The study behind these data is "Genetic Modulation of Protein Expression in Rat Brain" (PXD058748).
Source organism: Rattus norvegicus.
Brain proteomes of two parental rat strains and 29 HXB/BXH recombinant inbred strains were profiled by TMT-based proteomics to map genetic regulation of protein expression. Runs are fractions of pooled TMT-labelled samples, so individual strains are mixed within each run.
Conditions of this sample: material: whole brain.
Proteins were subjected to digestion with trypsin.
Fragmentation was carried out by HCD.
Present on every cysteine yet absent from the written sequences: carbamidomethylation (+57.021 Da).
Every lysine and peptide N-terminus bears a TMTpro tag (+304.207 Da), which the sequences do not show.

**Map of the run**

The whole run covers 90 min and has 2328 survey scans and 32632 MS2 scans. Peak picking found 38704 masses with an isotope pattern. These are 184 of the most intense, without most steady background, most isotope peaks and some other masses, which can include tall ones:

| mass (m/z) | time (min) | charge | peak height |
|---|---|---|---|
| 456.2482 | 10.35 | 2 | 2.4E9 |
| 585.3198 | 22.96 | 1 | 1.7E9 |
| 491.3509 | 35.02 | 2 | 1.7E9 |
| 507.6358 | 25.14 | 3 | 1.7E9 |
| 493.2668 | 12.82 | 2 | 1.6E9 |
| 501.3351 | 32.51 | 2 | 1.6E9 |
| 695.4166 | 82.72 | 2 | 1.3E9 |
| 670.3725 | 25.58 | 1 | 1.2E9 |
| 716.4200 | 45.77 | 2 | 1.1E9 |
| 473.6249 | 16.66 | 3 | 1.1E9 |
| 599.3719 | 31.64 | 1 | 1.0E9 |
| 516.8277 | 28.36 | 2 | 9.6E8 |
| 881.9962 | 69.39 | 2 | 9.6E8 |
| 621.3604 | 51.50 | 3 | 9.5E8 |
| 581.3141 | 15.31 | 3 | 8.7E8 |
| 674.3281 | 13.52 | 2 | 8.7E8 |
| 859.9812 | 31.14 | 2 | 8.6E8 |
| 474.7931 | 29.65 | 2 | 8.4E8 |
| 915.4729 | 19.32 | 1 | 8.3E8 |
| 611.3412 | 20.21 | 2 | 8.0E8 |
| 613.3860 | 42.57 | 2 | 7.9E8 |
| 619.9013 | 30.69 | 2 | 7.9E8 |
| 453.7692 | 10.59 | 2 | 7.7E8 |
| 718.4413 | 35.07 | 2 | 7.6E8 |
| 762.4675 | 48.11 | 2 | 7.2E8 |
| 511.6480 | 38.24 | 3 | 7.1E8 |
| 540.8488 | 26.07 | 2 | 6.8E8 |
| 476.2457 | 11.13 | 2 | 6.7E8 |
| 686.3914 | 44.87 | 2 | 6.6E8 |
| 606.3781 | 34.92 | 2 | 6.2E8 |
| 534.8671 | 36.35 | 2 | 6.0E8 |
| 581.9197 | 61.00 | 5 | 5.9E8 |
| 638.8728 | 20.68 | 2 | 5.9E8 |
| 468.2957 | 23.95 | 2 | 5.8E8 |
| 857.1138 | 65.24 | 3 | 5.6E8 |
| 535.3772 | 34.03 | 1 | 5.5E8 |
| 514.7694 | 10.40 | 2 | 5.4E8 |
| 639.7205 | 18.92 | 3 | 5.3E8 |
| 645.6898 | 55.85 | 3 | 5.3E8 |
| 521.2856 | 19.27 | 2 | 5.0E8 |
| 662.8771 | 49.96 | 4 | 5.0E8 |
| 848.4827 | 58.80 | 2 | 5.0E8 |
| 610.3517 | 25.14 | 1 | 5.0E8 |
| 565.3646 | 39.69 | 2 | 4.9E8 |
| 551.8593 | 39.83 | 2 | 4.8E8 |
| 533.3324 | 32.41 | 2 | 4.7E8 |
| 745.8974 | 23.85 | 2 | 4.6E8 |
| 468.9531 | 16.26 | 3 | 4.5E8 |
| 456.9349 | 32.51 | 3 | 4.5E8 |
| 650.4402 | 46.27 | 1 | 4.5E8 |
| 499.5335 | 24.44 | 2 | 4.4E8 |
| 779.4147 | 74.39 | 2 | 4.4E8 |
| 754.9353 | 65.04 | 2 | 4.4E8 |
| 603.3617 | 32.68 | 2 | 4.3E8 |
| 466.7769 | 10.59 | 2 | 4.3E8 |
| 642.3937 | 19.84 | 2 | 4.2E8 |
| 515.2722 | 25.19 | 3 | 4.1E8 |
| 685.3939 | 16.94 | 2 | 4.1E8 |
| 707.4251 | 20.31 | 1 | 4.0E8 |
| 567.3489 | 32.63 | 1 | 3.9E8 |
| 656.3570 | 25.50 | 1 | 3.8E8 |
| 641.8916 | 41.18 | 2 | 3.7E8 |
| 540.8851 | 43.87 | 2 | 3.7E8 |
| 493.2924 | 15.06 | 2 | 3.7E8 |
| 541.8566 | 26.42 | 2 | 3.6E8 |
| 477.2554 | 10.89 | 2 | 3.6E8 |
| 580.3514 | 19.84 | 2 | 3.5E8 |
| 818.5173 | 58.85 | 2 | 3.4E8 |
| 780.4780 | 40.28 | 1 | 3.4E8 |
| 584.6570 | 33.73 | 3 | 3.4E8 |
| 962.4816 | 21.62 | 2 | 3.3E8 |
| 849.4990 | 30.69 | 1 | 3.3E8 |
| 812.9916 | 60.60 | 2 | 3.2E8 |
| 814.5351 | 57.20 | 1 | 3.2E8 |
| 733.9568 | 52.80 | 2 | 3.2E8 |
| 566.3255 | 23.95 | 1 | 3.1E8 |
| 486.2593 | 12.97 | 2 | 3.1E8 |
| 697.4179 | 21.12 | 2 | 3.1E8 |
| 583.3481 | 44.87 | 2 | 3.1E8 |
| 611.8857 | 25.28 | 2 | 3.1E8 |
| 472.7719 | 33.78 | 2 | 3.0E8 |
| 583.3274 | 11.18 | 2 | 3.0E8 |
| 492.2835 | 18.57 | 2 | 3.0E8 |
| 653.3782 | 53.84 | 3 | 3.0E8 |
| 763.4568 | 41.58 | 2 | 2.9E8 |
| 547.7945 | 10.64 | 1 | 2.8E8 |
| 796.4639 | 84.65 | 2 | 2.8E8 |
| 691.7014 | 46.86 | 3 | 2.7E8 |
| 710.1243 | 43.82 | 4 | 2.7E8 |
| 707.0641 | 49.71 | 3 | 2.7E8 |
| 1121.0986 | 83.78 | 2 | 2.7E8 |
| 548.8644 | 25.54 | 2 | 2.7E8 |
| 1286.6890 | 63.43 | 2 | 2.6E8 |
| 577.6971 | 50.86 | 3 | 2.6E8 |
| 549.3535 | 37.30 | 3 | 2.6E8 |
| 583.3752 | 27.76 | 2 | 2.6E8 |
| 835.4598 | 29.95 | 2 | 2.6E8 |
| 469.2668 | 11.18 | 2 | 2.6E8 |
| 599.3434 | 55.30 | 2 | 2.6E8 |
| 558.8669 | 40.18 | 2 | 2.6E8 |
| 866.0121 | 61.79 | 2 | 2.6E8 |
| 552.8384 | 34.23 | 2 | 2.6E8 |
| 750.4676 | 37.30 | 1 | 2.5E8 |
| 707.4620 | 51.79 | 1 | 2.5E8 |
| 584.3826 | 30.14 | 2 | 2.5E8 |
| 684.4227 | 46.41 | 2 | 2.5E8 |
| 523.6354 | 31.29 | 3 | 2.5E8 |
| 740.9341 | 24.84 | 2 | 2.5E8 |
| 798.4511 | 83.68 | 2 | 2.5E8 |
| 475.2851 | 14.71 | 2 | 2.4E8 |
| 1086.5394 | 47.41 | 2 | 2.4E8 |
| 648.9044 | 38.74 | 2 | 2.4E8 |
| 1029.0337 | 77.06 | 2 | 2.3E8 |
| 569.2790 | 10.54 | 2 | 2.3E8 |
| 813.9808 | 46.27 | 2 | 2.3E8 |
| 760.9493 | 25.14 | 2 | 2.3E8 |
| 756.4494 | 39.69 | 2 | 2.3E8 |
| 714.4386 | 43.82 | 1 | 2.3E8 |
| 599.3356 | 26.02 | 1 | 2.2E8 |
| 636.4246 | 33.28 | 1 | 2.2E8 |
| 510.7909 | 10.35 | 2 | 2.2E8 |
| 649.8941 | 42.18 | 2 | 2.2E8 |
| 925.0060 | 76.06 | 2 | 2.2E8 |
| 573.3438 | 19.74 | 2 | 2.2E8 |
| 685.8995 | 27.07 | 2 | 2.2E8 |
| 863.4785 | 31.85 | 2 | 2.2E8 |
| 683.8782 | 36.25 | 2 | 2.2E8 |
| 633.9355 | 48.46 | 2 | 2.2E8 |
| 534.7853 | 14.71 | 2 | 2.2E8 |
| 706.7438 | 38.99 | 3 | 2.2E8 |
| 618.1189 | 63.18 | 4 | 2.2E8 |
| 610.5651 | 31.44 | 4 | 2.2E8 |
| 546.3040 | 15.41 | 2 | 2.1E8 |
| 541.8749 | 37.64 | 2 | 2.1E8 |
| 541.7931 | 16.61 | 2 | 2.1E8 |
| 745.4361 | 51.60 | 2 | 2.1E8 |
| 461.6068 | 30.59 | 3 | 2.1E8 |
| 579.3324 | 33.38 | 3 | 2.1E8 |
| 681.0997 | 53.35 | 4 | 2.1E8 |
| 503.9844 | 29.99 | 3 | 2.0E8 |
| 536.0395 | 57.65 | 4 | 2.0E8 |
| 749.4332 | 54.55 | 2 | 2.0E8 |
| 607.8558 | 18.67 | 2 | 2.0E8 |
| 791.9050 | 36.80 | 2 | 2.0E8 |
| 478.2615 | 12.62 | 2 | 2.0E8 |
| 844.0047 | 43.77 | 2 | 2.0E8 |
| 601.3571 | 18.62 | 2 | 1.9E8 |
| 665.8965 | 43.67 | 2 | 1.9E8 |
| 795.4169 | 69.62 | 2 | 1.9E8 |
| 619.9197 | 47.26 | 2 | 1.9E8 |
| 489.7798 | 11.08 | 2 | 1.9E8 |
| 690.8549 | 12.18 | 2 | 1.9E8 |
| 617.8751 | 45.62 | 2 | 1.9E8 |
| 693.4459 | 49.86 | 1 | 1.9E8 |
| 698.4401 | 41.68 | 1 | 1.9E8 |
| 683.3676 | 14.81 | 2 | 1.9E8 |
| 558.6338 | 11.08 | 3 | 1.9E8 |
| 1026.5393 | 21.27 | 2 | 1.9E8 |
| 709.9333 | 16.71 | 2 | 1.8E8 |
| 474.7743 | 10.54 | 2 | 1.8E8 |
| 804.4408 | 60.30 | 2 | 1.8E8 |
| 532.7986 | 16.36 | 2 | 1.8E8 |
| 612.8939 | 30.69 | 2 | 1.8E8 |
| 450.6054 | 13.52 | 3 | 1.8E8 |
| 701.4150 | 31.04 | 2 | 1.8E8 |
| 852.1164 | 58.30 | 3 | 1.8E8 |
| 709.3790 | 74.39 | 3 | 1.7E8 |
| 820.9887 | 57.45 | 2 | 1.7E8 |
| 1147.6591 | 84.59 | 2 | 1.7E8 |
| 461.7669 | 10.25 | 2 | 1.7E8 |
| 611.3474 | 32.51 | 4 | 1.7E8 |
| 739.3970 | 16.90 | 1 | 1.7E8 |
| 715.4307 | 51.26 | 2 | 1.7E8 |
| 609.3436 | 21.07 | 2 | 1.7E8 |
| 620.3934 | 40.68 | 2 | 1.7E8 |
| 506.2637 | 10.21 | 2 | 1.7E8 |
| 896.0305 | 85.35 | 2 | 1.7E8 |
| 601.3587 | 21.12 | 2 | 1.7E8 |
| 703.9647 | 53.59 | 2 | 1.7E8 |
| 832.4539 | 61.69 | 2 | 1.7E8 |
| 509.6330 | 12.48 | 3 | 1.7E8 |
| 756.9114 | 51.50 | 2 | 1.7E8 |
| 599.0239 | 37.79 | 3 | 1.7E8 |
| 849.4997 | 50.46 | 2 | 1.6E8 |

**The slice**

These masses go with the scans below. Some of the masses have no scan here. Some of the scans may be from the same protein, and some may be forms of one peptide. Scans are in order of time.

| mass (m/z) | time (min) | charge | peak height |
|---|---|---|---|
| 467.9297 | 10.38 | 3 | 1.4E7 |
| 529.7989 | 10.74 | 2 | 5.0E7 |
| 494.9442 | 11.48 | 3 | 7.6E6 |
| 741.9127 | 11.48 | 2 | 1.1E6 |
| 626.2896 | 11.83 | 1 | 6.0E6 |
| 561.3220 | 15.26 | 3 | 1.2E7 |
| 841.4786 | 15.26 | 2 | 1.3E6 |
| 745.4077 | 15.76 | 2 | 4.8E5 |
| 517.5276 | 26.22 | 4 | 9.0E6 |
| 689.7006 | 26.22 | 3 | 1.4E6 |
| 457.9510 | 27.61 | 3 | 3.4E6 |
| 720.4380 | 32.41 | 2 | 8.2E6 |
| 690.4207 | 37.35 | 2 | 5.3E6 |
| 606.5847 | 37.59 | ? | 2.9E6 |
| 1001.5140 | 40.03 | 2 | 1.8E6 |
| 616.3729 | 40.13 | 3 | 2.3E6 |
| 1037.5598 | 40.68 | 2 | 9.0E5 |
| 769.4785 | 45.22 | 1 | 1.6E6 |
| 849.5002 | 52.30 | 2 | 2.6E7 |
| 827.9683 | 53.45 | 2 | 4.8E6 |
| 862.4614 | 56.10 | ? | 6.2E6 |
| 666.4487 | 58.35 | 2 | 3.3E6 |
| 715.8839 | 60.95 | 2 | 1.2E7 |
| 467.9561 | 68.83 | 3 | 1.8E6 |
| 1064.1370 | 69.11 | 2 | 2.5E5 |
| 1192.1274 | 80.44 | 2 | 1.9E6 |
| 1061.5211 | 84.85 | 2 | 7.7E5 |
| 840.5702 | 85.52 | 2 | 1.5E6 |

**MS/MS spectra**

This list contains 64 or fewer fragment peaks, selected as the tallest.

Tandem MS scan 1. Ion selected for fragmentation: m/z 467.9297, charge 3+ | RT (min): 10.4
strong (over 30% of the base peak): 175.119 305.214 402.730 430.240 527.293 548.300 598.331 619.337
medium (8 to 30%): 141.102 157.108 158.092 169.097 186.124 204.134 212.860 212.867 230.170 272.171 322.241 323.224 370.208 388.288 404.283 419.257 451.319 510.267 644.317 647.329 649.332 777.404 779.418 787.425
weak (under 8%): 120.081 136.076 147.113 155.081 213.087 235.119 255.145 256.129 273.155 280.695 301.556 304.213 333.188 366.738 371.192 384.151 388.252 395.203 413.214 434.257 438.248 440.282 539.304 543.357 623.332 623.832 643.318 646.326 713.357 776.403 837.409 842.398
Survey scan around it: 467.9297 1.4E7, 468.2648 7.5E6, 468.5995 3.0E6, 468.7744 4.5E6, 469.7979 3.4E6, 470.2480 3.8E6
Peptide call: VREDAPPGTR - near certain, 99%
From: Protocadherin gamma-C3 (Pcdhgc3, I6LBX8)
Ion assignments:
  175.119 y1
  333.188 y3
  430.240 y4
  527.293 y5
  598.331 y6
  713.357 y7
  842.398 y8
  404.283 b1
  280.695 b2 2+
  402.730 b4 2+
  438.248 b5 2+
  157.108 y1-H2O
  158.092 y1-NH3
  413.214 y4-NH3
  510.267 y5-NH3
  255.145 y5-H2O 2+
  543.357 b2-NH3
  787.425 b4-NH3
  141.102 int(AP-CO)
  155.081 int(PG)
  169.097 int(AP)
  256.129 int(PGT)
  305.214 tag ion

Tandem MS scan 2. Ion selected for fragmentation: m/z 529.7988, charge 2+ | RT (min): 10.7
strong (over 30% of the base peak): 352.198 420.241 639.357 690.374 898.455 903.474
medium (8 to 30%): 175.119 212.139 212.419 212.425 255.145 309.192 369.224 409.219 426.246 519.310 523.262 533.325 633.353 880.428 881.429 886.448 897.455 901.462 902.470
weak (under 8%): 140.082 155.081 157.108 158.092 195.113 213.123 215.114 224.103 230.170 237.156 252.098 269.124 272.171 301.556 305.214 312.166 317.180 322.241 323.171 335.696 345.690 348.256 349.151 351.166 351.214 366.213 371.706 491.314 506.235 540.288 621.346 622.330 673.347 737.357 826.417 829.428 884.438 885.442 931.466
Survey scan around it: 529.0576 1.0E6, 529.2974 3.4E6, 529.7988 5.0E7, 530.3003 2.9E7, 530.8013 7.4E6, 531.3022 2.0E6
Peptide call: DVNGPPR - near certain, 99%
From: Na(+)/H(+) exchange regulatory cofactor NHE-RF2 (Nherf2, Q920G2)
Ion assignments:
  175.119 y1
  272.171 y2
  369.224 y3
  426.246 y4
  540.288 y5
  639.357 y6
  420.241 b1
  519.310 b2
  633.353 b3
  690.374 b4
  157.108 y1-H2O
  158.092 y1-NH3
  255.145 y2-NH3
  351.214 y3-H2O
  352.198 y3-NH3
  409.219 y4-NH3
  523.262 y5-NH3
  622.330 y6-NH3
  673.347 b4-NH3
  491.314 a2
  155.081 int(GP)
  195.113 int(PP)
  269.124 int(NGP)
  305.214 tag ion

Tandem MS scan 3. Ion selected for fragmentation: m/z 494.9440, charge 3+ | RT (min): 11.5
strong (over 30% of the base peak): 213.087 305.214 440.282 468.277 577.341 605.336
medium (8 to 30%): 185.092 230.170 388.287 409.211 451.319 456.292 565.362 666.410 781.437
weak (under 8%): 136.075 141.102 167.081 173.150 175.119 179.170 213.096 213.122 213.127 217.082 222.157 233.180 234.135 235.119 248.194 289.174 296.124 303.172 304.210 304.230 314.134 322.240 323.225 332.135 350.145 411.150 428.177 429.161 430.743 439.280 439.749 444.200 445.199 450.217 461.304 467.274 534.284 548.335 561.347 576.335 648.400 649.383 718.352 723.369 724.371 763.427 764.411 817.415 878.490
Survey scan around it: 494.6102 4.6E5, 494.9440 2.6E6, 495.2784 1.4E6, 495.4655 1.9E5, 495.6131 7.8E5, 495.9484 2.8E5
Peptide call: YHPDTNK - near certain, 99%
From: DnaJ homolog subfamily A member 3, mitochondrial (Dnaja3, A6K4R9)
Ion assignments:
  451.319 y1
  565.362 y2
  666.410 y3
  781.437 y4
  878.490 y5
  439.749 y5 2+
  468.277 b1
  605.336 b2
  303.172 b2 2+
  817.415 b4
  409.211 b4 2+
  548.335 y2-NH3
  648.400 y3-H2O
  649.383 y3-NH3
  763.427 y4-H2O
  764.411 y4-NH3
  430.743 y5-H2O 2+
  440.282 a1
  577.341 a2
  185.092 int(PD-CO)
  213.087 int(PD)
  217.082 int(DT)
  235.119 int(HP)
  296.124 int(PDT-H2O)
  314.134 int(PDT)
  350.145 int(HPD)
  428.177 int(PDTN)
  136.075 imm. Y
  305.214 tag ion

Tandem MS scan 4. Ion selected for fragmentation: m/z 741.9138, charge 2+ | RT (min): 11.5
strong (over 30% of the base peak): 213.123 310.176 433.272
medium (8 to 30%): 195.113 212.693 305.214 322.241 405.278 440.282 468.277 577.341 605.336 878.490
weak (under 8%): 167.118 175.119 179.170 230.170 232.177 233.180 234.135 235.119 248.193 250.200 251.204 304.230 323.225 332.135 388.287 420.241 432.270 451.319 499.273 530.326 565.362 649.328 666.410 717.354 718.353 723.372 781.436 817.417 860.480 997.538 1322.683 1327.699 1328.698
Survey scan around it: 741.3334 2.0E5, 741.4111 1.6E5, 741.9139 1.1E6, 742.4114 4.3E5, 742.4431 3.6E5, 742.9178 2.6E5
Same neutral mass as scan 3, in a different charge state and at about the same time. The peaks in common include that scan's b1, b2, b4, y1, y2, y3, y4 and y5.
Peptide call: YHPDTNK - near certain, 99%
From: DnaJ homolog subfamily A member 3, mitochondrial (Dnaja3, A6K4R9)
Ion assignments:
  451.319 y1
  565.362 y2
  666.410 y3
  781.436 y4
  878.490 y5
  468.277 b1
  605.336 b2
  817.417 b4
  860.480 y5-H2O
  997.538 y6-H2O
  499.273 y6-H2O 2+
  440.282 a1
  577.341 a2
  305.214 tag ion

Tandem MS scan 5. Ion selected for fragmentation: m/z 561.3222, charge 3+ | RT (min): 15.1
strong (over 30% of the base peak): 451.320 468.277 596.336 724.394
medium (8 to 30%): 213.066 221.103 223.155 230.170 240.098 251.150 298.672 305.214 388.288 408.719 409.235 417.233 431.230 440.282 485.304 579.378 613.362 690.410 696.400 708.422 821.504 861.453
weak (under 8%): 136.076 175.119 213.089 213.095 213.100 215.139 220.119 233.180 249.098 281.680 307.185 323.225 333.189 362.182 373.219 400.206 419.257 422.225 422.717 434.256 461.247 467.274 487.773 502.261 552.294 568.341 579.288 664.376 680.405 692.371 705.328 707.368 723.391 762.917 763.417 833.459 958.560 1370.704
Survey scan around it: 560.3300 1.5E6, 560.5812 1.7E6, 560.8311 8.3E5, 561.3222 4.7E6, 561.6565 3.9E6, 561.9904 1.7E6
Peptide call: YQQHLEQK - near certain, 99%
From: WD repeat domain 47 (Wdr47, G3V9M3)
Ion assignments:
  451.320 y1
  579.378 y2
  708.422 y3
  821.504 y4
  958.560 y5
  468.277 b1
  596.336 b2
  724.394 b3
  861.453 b4
  431.230 b4 2+
  487.773 b5 2+
  552.294 b6 2+
  281.680 y2-NH3 2+
  690.410 y3-H2O
  707.368 b3-NH3
  422.225 b4-H2O 2+
  422.717 b4-NH3 2+
  440.282 a1
  568.341 a2
  696.400 a3
  833.459 a4
  223.155 int(HL-CO)
  251.150 int(HL)
  136.076 imm. Y
  305.214 tag ion

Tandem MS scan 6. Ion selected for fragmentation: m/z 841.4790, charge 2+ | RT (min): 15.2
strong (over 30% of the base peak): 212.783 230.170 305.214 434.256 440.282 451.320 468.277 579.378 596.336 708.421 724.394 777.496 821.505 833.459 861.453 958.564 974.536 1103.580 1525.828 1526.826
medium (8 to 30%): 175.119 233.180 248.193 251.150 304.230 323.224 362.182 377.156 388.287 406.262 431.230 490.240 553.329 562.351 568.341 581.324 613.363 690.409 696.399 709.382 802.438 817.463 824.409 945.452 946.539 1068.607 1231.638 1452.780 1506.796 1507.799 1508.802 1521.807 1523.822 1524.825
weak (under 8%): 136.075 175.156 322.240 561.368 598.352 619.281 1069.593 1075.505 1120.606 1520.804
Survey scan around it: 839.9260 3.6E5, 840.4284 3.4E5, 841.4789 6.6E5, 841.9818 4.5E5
The same neutral mass as scan 5, at another charge and at about the same time. Shared peaks include scan 5's b3, b4, b4 2+, y1, y2, y3, y4 and y5.
Peptide call: YQQHLEQK - near certain, 99%
From: WD repeat domain 47 (Wdr47, G3V9M3)
Ion assignments:
  451.320 y1
  579.378 y2
  708.421 y3
  821.505 y4
  958.564 y5
  468.277 b1
  596.336 b2
  724.394 b3
  861.453 b4
  431.230 b4 2+
  974.536 b5
  1103.580 b6
  1231.638 b7
  561.368 y2-H2O
  562.351 y2-NH3
  690.409 y3-H2O
  1068.607 y6-H2O
  1069.593 y6-NH3
  440.282 a1
  568.341 a2
  696.399 a3
  833.459 a4
  946.539 a5
  251.150 int(HL)
  136.075 imm. Y
  305.214 tag ion

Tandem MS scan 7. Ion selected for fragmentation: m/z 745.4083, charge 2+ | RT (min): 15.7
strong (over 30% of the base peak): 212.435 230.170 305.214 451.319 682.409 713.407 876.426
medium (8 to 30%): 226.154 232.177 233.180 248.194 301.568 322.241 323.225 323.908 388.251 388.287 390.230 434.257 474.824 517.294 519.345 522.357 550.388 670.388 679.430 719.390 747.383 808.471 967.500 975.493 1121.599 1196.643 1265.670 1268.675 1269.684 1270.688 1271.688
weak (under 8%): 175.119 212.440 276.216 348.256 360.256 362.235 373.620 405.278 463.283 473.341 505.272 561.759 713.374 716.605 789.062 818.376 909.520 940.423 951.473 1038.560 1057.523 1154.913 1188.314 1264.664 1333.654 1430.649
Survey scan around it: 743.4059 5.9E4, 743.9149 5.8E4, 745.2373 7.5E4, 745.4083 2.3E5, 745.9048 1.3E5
Peptide call: M[Oxidation]ETEEVK - very likely, 90%
From: High mobility group nucleosome-binding domain-containing protein 5 (Hmgn5, B4F777)
Ion assignments:
  451.319 y1
  550.388 y2
  679.430 y3
  808.471 y4
  909.520 y5
  1038.560 y6
  940.423 b5
  517.294 b2-CH4SO
  747.383 b4-CH4SO
  876.426 b5-CH4SO
  975.493 b6-CH4SO
  713.407 precursor-CH4SO 2+
  305.214 tag ion

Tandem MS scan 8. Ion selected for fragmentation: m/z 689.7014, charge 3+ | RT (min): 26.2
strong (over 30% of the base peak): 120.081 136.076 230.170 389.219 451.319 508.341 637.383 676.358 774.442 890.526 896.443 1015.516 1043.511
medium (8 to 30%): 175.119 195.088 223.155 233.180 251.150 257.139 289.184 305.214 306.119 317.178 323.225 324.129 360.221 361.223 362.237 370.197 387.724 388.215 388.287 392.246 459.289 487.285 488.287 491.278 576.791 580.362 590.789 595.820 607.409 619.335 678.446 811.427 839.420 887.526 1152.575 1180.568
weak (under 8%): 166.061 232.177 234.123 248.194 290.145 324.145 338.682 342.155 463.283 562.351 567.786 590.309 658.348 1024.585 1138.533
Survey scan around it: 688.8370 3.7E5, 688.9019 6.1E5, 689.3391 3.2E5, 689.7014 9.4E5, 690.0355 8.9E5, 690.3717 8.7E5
Peptide call: GEQGYGFHLHGEK - near certain, 99%
From: Na(+)/H(+) exchange regulatory cofactor NHE-RF2 (Nherf2, Q920G2)
Ion assignments:
  451.319 y1
  580.362 y2
  637.383 y3
  774.442 y4
  387.724 y4 2+
  887.526 y5
  1024.585 y6
  362.237 b1
  491.278 b2
  619.335 b3
  676.358 b4
  839.420 b5
  896.443 b6
  1043.511 b7
  1180.568 b8
  590.789 b8 2+
  562.351 y2-H2O
  658.348 b4-H2O
  463.283 a2
  811.427 a5
  1015.516 a7
  1152.575 a8
  195.088 int(HG)
  223.155 int(HL-CO)
  251.150 int(HL)
  306.119 int(HGE-H2O)
  324.129 int(HGE)
  342.155 int(GFH)
  120.081 imm. F
  136.076 imm. Y
  305.214 tag ion

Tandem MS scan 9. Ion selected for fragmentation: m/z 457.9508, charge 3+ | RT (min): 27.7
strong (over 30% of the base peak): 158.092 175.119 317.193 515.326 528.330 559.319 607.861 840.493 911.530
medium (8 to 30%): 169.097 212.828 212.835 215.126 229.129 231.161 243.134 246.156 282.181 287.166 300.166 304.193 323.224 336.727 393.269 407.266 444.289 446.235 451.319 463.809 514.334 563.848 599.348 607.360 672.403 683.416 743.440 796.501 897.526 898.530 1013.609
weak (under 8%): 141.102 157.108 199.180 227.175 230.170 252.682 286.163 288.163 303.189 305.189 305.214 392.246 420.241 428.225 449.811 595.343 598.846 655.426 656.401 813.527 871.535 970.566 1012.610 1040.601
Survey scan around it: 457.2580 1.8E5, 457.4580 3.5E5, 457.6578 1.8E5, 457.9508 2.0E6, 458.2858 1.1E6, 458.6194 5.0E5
Peptide call: RAPALLEAAR - near certain, 99%
From: PiggyBac transposable element derived 5 (Pgbd5, D3ZSZ4)
Ion assignments:
  175.119 y1
  246.156 y2
  317.193 y3
  446.235 y4
  559.319 y5
  672.403 y6
  743.440 y7
  840.493 y8
  911.530 y9
  231.161 b1 2+
  813.527 b5
  407.266 b5 2+
  463.809 b6 2+
  528.330 b7 2+
  563.848 b8 2+
  157.108 y1-H2O
  158.092 y1-NH3
  229.129 y2-NH3
  300.166 y3-NH3
  428.225 y4-H2O
  515.326 b2-NH3
  683.416 b4-NH3
  796.501 b5-NH3
  141.102 int(AP-CO)
  169.097 int(AP)
  199.180 int(LL-CO)
  227.175 int(LL)
  243.134 int(LE)
  282.181 int(PAL)
  595.343 int(PALLEA)
  305.214 tag ion

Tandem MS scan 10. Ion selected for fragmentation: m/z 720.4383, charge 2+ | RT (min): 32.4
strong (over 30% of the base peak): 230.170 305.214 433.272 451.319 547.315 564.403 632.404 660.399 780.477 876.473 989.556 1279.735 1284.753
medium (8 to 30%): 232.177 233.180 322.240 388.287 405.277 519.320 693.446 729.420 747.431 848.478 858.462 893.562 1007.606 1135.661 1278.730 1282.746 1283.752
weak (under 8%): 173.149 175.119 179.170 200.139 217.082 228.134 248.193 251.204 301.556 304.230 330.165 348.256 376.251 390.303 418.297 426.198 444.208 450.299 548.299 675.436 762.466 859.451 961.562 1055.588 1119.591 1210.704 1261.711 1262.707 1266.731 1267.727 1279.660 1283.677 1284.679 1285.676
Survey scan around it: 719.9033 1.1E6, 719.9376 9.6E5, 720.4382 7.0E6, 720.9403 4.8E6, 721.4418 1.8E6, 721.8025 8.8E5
Peptide call: QNISEIK - near certain, 99%
From: Vacuolar protein sorting 13 homolog A (Vps13a, A0A8I5ZVN0)
Ion assignments:
  451.319 y1
  564.403 y2
  693.446 y3
  780.477 y4
  893.562 y5
  1007.606 y6
  433.272 b1
  547.315 b2
  660.399 b3
  747.431 b4
  876.473 b5
  989.556 b6
  675.436 y3-H2O
  762.466 y4-H2O
  729.420 b4-H2O
  858.462 b5-H2O
  859.451 b5-NH3
  405.277 a1
  519.320 a2
  632.404 a3
  848.478 a5
  961.562 a6
  200.139 int(NI-CO)
  217.082 int(SE)
  228.134 int(NI)
  330.165 int(ISE)
  444.208 int(NISE)
  305.214 tag ion

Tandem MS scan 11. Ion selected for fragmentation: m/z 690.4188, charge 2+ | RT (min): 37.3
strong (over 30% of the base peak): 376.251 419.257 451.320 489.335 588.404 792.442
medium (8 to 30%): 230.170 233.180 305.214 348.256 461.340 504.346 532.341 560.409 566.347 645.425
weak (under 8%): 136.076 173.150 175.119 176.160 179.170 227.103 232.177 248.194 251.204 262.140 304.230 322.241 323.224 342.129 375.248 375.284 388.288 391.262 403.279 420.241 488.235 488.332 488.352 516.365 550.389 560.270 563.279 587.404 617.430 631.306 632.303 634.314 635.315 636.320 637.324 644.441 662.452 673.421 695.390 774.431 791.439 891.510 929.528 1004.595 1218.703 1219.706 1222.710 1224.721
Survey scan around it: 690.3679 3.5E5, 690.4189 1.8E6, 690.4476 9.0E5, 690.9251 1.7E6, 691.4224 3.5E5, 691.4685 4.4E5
Peptide call: ALVPEDK - very likely, 85%
From: Solute carrier family 39 member 10 (Slc39a10, D4A517)
Ion assignments:
  451.320 y1
  566.347 y2
  695.390 y3
  792.442 y4
  891.510 y5
  1004.595 y6
  376.251 b1
  489.335 b2
  588.404 b3
  929.528 b6
  774.431 y4-H2O
  348.256 a1
  461.340 a2
  560.409 a3
  227.103 int(PE)
  342.129 int(PED)
  305.214 tag ion

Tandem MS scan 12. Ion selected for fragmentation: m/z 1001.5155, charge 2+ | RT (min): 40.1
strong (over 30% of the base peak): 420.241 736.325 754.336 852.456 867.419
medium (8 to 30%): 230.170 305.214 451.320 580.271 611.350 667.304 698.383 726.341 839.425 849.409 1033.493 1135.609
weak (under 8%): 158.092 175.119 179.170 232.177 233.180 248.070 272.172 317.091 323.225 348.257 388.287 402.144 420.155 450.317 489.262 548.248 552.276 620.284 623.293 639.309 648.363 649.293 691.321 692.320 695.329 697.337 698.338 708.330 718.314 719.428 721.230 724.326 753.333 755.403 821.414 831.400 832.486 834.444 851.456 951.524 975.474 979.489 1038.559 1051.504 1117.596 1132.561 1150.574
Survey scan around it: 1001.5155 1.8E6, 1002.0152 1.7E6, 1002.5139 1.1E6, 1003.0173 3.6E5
Peptide call: DCSSIPSVPGSCK - near certain, 99%
From: receptor protein-tyrosine kinase (Ephb2, F1MAJ0)
Ion assignments:
  451.320 y1
  611.350 y2
  698.383 y3
  755.403 y4
  852.456 y5
  951.524 y6
  1038.559 y7
  1135.609 y8
  420.241 b1
  580.271 b2
  667.304 b3
  754.336 b4
  867.419 b5
  1051.504 b7
  1150.574 b8
  834.444 y5-H2O
  1117.596 y8-H2O
  649.293 b3-H2O
  736.325 b4-H2O
  849.409 b5-H2O
  1033.493 b7-H2O
  1132.561 b8-H2O
  552.276 a2
  639.309 a3
  726.341 a4
  839.425 a5
  248.070 int(CS)
  402.144 int(PGSC)
  305.214 tag ion

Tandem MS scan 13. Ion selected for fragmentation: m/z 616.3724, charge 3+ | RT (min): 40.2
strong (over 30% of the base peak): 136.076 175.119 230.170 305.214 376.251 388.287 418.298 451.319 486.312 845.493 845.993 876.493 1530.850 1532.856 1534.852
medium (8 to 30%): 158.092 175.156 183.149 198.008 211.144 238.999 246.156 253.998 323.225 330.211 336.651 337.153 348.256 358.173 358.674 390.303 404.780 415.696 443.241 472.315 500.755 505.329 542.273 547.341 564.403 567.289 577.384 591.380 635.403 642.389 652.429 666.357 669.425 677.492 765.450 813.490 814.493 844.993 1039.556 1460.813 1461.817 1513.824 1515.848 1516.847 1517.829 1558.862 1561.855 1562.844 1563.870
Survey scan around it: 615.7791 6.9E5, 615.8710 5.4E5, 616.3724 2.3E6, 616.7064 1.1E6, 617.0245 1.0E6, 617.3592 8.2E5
Peptide call: AKYPIVGYTAR - near certain, 99%
From: Neudesin (Nenf, Q6IUR5)
Ion assignments:
  175.119 y1
  246.156 y2
  567.289 y5
  666.357 y6
  876.493 y8
  1039.556 y9
  376.251 b1
  404.780 b2 2+
  486.312 b3 2+
  591.380 b5 2+
  669.425 b7 2+
  158.092 y1-NH3
  348.256 a1
  136.076 imm. Y
  305.214 tag ion

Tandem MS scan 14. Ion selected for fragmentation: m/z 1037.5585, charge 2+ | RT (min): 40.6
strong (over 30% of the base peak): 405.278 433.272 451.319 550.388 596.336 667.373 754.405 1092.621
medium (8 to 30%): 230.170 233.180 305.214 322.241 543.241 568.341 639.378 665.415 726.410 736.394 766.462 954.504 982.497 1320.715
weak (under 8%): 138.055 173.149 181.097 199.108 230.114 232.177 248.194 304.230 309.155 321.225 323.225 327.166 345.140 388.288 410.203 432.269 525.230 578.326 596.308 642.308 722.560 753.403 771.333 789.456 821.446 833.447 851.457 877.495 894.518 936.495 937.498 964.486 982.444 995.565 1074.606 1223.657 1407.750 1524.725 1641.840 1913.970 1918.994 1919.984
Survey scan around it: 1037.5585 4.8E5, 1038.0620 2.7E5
Peptide call: QYASPMPTQTDVK - near certain, 99%
From: EH domain binding protein 1 (Ehbp1, F1LVX2)
Ion assignments:
  451.319 y1
  550.388 y2
  665.415 y3
  766.462 y4
  894.518 y5
  995.565 y6
  1092.621 y7
  1223.657 y8
  1320.715 y9
  1407.750 y10
  1641.840 y12
  433.272 b1
  596.336 b2
  667.373 b3
  754.405 b4
  851.457 b5
  982.497 b6
  1524.725 b11
  877.495 y5-NH3
  1074.606 y7-H2O
  578.326 b2-H2O
  736.394 b4-H2O
  833.447 b5-H2O
  964.486 b6-H2O
  405.278 a1
  568.341 a2
  639.378 a3
  726.410 a4
  954.504 a6
  181.097 int(PT-H2O)
  199.108 int(PT)
  230.114 int(TQ)
  309.155 int(PTQ-H2O)
  327.166 int(PTQ)
  345.140 int(QTD)
  543.241 int(PTQTD)
  642.308 int(PTQTDV)
  305.214 tag ion

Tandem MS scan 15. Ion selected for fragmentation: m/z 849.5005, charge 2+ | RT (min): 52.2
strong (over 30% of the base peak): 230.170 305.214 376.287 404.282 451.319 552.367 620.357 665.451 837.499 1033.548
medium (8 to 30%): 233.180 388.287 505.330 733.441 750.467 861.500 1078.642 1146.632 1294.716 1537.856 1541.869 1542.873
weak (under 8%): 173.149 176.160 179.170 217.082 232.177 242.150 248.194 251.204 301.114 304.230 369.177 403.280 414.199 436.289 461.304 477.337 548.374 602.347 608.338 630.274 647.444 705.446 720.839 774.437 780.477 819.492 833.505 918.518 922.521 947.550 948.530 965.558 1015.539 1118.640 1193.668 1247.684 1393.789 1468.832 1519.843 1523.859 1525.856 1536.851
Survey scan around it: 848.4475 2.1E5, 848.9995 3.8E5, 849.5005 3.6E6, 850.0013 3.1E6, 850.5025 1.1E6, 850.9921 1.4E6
Peptide call: VTDLQGDLTK - near certain, 99%
From: WD repeat domain 47 (Wdr47, G3V9M3)
Ion assignments:
  451.319 y1
  552.367 y2
  665.451 y3
  780.477 y4
  837.499 y5
  965.558 y6
  1078.642 y7
  1193.668 y8
  1294.716 y9
  404.282 b1
  505.330 b2
  620.357 b3
  733.441 b4
  861.500 b5
  918.518 b6
  1033.548 b7
  1146.632 b8
  1247.684 b9
  647.444 y3-H2O
  819.492 y5-H2O
  947.550 y6-H2O
  948.530 y6-NH3
  602.347 b3-H2O
  1015.539 b7-H2O
  376.287 a1
  477.337 a2
  705.446 a4
  833.505 a5
  1118.640 a8
  217.082 int(TD)
  242.150 int(LQ)
  301.114 int(QGD)
  414.199 int(DLQG)
  305.214 tag ion

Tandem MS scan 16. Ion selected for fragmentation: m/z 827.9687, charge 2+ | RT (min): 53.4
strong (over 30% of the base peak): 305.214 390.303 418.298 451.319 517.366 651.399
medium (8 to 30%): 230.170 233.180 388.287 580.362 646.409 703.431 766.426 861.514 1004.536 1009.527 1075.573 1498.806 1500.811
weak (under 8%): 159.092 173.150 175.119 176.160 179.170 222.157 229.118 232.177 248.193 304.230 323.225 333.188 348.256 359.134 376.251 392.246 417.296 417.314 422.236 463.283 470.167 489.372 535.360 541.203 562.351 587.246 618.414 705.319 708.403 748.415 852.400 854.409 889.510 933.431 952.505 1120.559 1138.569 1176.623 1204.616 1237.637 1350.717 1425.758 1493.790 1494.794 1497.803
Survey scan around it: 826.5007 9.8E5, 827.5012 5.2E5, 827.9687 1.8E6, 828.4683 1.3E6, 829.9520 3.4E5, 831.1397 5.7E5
Peptide call: IVEGWDAEK - near certain, 99%
From: Prothrombin (F2, P18292)
Ion assignments:
  451.319 y1
  580.362 y2
  651.399 y3
  766.426 y4
  952.505 y5
  1009.527 y6
  1138.569 y7
  1237.637 y8
  418.298 b1
  517.366 b2
  646.409 b3
  703.431 b4
  889.510 b5
  1004.536 b6
  1075.573 b7
  1204.616 b8
  562.351 y2-H2O
  748.415 y4-H2O
  1120.559 y7-H2O
  390.303 a1
  489.372 a2
  618.414 a3
  861.514 a5
  1176.623 a8
  229.118 int(VE)
  359.134 int(GWD)
  159.092 imm. W
  305.214 tag ion

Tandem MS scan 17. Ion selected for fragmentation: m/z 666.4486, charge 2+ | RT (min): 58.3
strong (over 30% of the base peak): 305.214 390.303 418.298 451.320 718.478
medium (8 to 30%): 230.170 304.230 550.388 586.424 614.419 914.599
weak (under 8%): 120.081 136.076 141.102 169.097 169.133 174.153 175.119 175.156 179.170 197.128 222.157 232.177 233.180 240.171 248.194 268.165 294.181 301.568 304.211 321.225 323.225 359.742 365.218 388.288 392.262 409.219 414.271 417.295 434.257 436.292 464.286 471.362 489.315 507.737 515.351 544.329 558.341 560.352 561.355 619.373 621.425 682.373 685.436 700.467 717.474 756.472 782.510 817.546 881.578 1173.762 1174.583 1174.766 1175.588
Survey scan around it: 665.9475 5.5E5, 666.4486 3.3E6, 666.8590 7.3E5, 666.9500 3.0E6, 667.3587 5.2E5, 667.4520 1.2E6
Peptide call: LPVPAVK - near certain, 98%
From: Carnitine O-palmitoyltransferase 1, liver isoform (Cpt1a, P32198)
Ion assignments:
  451.320 y1
  550.388 y2
  621.425 y3
  718.478 y4
  359.742 y4 2+
  817.546 y5
  914.599 y6
  418.298 b1
  515.351 b2
  614.419 b3
  782.510 b5
  881.578 b6
  700.467 y4-H2O
  390.303 a1
  586.424 a3
  141.102 int(PA-CO)
  169.097 int(PA)
  169.133 int(PV-CO)
  197.128 int(PV)
  268.165 int(VPA)
  294.181 int(PVP)
  365.218 int(PVPA)
  464.286 int(PVPAV)
  305.214 tag ion

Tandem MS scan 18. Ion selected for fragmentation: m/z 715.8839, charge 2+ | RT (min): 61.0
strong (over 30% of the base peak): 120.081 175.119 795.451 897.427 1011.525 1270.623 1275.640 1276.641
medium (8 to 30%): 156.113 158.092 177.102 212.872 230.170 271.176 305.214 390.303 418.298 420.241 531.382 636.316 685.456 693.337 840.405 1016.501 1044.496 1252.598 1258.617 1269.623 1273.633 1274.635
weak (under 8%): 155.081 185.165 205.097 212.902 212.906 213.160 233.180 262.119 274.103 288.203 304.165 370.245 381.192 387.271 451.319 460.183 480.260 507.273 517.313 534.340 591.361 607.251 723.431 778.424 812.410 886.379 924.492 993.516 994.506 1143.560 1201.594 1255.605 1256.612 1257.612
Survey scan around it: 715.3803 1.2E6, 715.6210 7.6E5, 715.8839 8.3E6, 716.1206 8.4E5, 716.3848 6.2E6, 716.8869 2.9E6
Peptide call: DSEGFGFVLR - near certain, 99%
From: Isoform 3 of SH3 and multiple ankyrin repeat domains protein 1 (Shank1, Q9WV48-3) (or a close relative)
Ion assignments:
  175.119 y1
  288.203 y2
  387.271 y3
  534.340 y4
  591.361 y5
  795.451 y7
  924.492 y8
  1011.525 y9
  420.241 b1
  507.273 b2
  636.316 b3
  693.337 b4
  840.405 b5
  897.427 b6
  1044.496 b7
  1143.560 b8
  158.092 y1-NH3
  271.176 y2-NH3
  370.245 y3-NH3
  517.313 y4-NH3
  778.424 y7-NH3
  993.516 y9-H2O
  994.506 y9-NH3
  812.410 a5
  1016.501 a7
  177.102 int(GF-CO)
  185.165 int(VL-CO)
  205.097 int(GF)
  213.160 int(VL)
  262.119 int(GFG)
  274.103 int(SEG)
  304.165 int(GFV)
  120.081 imm. F
  305.214 tag ion

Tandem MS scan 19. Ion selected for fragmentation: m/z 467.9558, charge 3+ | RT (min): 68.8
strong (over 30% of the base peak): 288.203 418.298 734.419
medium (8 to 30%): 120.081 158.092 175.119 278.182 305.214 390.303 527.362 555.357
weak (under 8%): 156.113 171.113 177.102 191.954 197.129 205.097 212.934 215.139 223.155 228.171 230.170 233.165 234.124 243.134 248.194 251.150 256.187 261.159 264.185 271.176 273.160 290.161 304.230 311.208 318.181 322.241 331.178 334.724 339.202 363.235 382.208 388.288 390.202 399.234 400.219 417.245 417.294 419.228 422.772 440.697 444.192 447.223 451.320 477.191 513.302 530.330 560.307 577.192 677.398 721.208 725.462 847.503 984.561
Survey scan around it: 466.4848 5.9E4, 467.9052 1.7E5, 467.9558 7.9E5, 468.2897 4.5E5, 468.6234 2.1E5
Peptide call: LHLGFIEIR - near certain, 99%
From: RNA-binding protein Luc7-like (Luc7l2, B2RYP6)
Ion assignments:
  175.119 y1
  288.203 y2
  417.245 y3
  530.330 y4
  677.398 y5
  339.202 y5 2+
  734.419 y6
  847.503 y7
  984.561 y8
  418.298 b1
  555.357 b2
  278.182 b2 2+
  334.724 b3 2+
  725.462 b4
  363.235 b4 2+
  158.092 y1-NH3
  271.176 y2-NH3
  399.234 y3-H2O
  400.219 y3-NH3
  513.302 y4-NH3
  390.303 a1
  527.362 a2
  171.113 int(LG)
  177.102 int(GF-CO)
  205.097 int(GF)
  215.139 int(IE-CO)
  223.155 int(HL-CO)
  233.165 int(FI-CO)
  243.134 int(IE)
  251.150 int(HL)
  261.159 int(FI)
  318.181 int(LGF)
  390.202 int(FIE)
  447.223 int(GFIE)
  120.081 imm. F
  305.214 tag ion

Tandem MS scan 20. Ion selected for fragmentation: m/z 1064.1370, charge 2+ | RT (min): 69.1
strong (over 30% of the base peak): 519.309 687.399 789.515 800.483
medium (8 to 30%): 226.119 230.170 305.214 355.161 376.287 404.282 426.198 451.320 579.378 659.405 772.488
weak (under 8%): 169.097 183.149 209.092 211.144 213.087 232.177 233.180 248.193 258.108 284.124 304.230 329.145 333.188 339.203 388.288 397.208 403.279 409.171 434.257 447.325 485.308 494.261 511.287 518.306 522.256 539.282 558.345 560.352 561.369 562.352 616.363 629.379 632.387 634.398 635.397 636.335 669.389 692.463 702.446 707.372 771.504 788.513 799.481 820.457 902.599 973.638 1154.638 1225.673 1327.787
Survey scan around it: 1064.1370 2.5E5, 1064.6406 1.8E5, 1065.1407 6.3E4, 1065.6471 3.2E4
Peptide call: VDPALPQEAIPLQK - near certain, 99%
From: Extracellular matrix protein 1 (Ecm1, Q62894)
Ion assignments:
  451.320 y1
  579.378 y2
  692.463 y3
  789.515 y4
  902.599 y5
  973.638 y6
  1327.787 y9
  404.282 b1
  519.309 b2
  616.363 b3
  687.399 b4
  800.483 b5
  1154.638 b8
  1225.673 b9
  561.369 y2-H2O
  562.352 y2-NH3
  771.504 y4-H2O
  772.488 y4-NH3
  669.389 b4-H2O
  376.287 a1
  659.405 a4
  169.097 int(PA)
  183.149 int(LP-CO)
  211.144 int(LP)
  213.087 int(DP)
  226.119 int(PQ)
  258.108 int(QE)
  284.124 int(DPA)
  329.145 int(QEA)
  339.203 int(LPQ)
  355.161 int(PQE)
  397.208 int(DPAL)
  426.198 int(PQEA)
  539.282 int(PQEAI)
  636.335 int(PALPQE)
  305.214 tag ion

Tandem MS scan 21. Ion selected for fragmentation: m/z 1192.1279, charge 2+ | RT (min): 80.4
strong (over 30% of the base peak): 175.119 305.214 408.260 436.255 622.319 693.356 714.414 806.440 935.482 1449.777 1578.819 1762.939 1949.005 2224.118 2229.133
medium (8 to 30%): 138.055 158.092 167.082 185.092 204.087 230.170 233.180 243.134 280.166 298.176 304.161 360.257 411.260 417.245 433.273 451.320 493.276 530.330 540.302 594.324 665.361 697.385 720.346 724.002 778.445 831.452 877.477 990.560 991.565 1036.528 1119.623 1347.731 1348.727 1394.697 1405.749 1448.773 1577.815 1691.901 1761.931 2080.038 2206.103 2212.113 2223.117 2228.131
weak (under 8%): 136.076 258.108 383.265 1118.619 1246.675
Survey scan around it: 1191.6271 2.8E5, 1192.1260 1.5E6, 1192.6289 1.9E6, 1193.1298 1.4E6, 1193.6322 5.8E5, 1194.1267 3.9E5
Peptide call: MGEAIETTQQLYPSLLER - near certain, 99%
From: RAN binding protein 9 (Ranbp9, A0A8I5Y176)
Ion assignments:
  175.119 y1
  304.161 y2
  417.245 y3
  530.330 y4
  714.414 y6
  877.477 y7
  990.560 y8
  1118.619 y9
  1246.675 y10
  1347.731 y11
  1448.773 y12
  1577.815 y13
  1761.931 y15
  436.255 b1
  493.276 b2
  622.319 b3
  693.356 b4
  806.440 b5
  935.482 b6
  1036.528 b7
  158.092 y1-NH3
  697.385 y6-NH3
  665.361 y11-H2O 2+
  1949.005 b15-H2O
  408.260 a1
  594.324 a3
  778.445 a5
  167.082 int(PS-H2O)
  185.092 int(PS)
  243.134 int(IE)
  258.108 int(GEA)
  280.166 int(PSL-H2O)
  298.176 int(PSL)
  411.260 int(PSLL)
  540.302 int(PSLLE)
  136.076 imm. Y
  305.214 tag ion
  991.565 y8 isotope
  1348.727 y11 isotope

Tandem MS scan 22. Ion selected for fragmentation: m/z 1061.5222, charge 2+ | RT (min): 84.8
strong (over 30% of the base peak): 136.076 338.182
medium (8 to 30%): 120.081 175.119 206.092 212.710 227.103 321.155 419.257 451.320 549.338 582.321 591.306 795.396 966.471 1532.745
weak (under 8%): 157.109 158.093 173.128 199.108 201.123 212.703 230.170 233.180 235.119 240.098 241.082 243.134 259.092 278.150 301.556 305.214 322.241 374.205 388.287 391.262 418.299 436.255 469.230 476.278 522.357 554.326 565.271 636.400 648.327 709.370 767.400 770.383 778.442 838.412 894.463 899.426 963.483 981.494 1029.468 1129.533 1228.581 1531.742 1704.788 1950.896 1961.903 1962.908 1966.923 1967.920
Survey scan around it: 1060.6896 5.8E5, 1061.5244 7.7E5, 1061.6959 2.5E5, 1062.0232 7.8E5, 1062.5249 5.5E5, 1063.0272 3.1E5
Peptide call: NGDGFVSLEEFLGDYR - near certain, 99%
From: Reticulocalbin-2 (Rcn2, Q62703)
Ion assignments:
  175.119 y1
  338.182 y2
  770.383 y6
  899.426 y7
  1228.581 y10
  1531.742 y13
  419.257 b1
  476.278 b2
  591.306 b3
  648.327 b4
  795.396 b5
  894.463 b6
  981.494 b7
  157.109 y1-H2O
  158.093 y1-NH3
  321.155 y2-NH3
  963.483 b7-H2O
  391.262 a1
  767.400 a5
  173.128 int(SL-CO)
  201.123 int(SL)
  241.082 int(EE-H2O)
  243.134 int(LE)
  259.092 int(EE)
  120.081 imm. F
  136.076 imm. Y
  305.214 tag ion

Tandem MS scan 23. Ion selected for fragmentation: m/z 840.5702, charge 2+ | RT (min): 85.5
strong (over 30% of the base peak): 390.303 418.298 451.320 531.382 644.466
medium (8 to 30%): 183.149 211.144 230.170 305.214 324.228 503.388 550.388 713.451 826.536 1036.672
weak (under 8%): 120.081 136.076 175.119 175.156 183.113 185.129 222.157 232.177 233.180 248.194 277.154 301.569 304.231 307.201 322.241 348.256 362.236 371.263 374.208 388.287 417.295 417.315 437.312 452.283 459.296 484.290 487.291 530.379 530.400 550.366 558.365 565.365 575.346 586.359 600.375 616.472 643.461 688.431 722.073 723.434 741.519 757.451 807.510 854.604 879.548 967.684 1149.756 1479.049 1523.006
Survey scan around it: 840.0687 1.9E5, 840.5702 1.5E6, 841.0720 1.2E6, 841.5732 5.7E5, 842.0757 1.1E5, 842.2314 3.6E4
Peptide call: LIIPIIYVK - near certain, 99%
From: Glycogen synthase kinase-3 alpha (Gsk3a, P18265)
Ion assignments:
  451.320 y1
  550.388 y2
  713.451 y3
  826.536 y4
  1036.672 y6
  1149.756 y7
  418.298 b1
  531.382 b2
  644.466 b3
  741.519 b4
  854.604 b5
  967.684 b6
  390.303 a1
  503.388 a2
  616.472 a3
  183.149 int(IP-CO)
  211.144 int(IP)
  277.154 int(IY)
  324.228 int(IIP)
  437.312 int(IIPI)
  487.291 int(PIIY)
  586.359 int(PIIYV)
  136.076 imm. Y
  305.214 tag ion

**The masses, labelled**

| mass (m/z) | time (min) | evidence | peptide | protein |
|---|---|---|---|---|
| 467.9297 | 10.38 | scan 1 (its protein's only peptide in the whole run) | VREDAPPGTR | Pcdhgc3 (rests on one peptide) |
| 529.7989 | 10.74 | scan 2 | DVNGPPR | Nherf2 |
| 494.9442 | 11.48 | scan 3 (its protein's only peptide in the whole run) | YHPDTNK | Dnaja3 (rests on one peptide) |
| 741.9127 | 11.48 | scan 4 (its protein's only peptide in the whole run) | YHPDTNK | Dnaja3 (rests on one peptide) |
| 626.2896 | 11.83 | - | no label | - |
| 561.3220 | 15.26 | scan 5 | YQQHLEQK | Wdr47 |
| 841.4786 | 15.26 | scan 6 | YQQHLEQK | Wdr47 |
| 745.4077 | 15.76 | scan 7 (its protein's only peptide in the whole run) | M[Oxidation]ETEEVK | Hmgn5 (rests on one peptide) |
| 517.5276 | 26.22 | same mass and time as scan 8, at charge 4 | GEQGYGFHLHGEK | Nherf2 |
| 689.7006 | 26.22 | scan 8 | GEQGYGFHLHGEK | Nherf2 |
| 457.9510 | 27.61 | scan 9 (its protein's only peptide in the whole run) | RAPALLEAAR | Pgbd5 (rests on one peptide) |
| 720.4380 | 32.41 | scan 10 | QNISEIK | Vps13a |
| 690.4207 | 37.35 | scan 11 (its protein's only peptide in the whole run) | ALVPEDK | Slc39a10 (rests on one peptide) |
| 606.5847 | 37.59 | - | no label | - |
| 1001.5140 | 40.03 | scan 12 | DCSSIPSVPGSCK | Ephb2 |
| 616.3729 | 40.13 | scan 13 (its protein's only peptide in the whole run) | AKYPIVGYTAR | Nenf (rests on one peptide) |
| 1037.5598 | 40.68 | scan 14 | QYASPMPTQTDVK | Ehbp1 |
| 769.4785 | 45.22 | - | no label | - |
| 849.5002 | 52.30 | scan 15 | VTDLQGDLTK | Wdr47 |
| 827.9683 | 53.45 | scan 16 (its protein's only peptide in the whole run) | IVEGWDAEK | F2 (rests on one peptide) |
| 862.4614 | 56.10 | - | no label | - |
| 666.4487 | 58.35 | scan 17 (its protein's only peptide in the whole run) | LPVPAVK | Cpt1a (rests on one peptide) |
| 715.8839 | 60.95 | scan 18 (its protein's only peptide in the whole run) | DSEGFGFVLR | Shank1 (or a close relative) (rests on one peptide) |
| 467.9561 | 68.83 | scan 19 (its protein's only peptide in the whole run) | LHLGFIEIR | Luc7l2 (rests on one peptide) |
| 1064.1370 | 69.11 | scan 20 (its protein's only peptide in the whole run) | VDPALPQEAIPLQK | Ecm1 (rests on one peptide) |
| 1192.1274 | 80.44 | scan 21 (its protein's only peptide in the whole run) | MGEAIETTQQLYPSLLER | Ranbp9 (rests on one peptide) |
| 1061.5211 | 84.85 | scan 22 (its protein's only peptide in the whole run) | NGDGFVSLEEFLGDYR | Rcn2 (rests on one peptide) |
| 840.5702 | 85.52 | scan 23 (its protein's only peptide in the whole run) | LIIPIIYVK | Gsk3a (rests on one peptide) |

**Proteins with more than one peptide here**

- Scans 2 and 8: 2 peptides of Na(+)/H(+) exchange regulatory cofactor NHE-RF2 (Nherf2, Q920G2). These scans cover residues 17-29 and 139-145 of its 337 residues.
- Scans 5, 6 and 15: 2 peptides of WD repeat domain 47 (Wdr47, G3V9M3). These scans cover residues 445-452 and 877-886 of its 928 residues.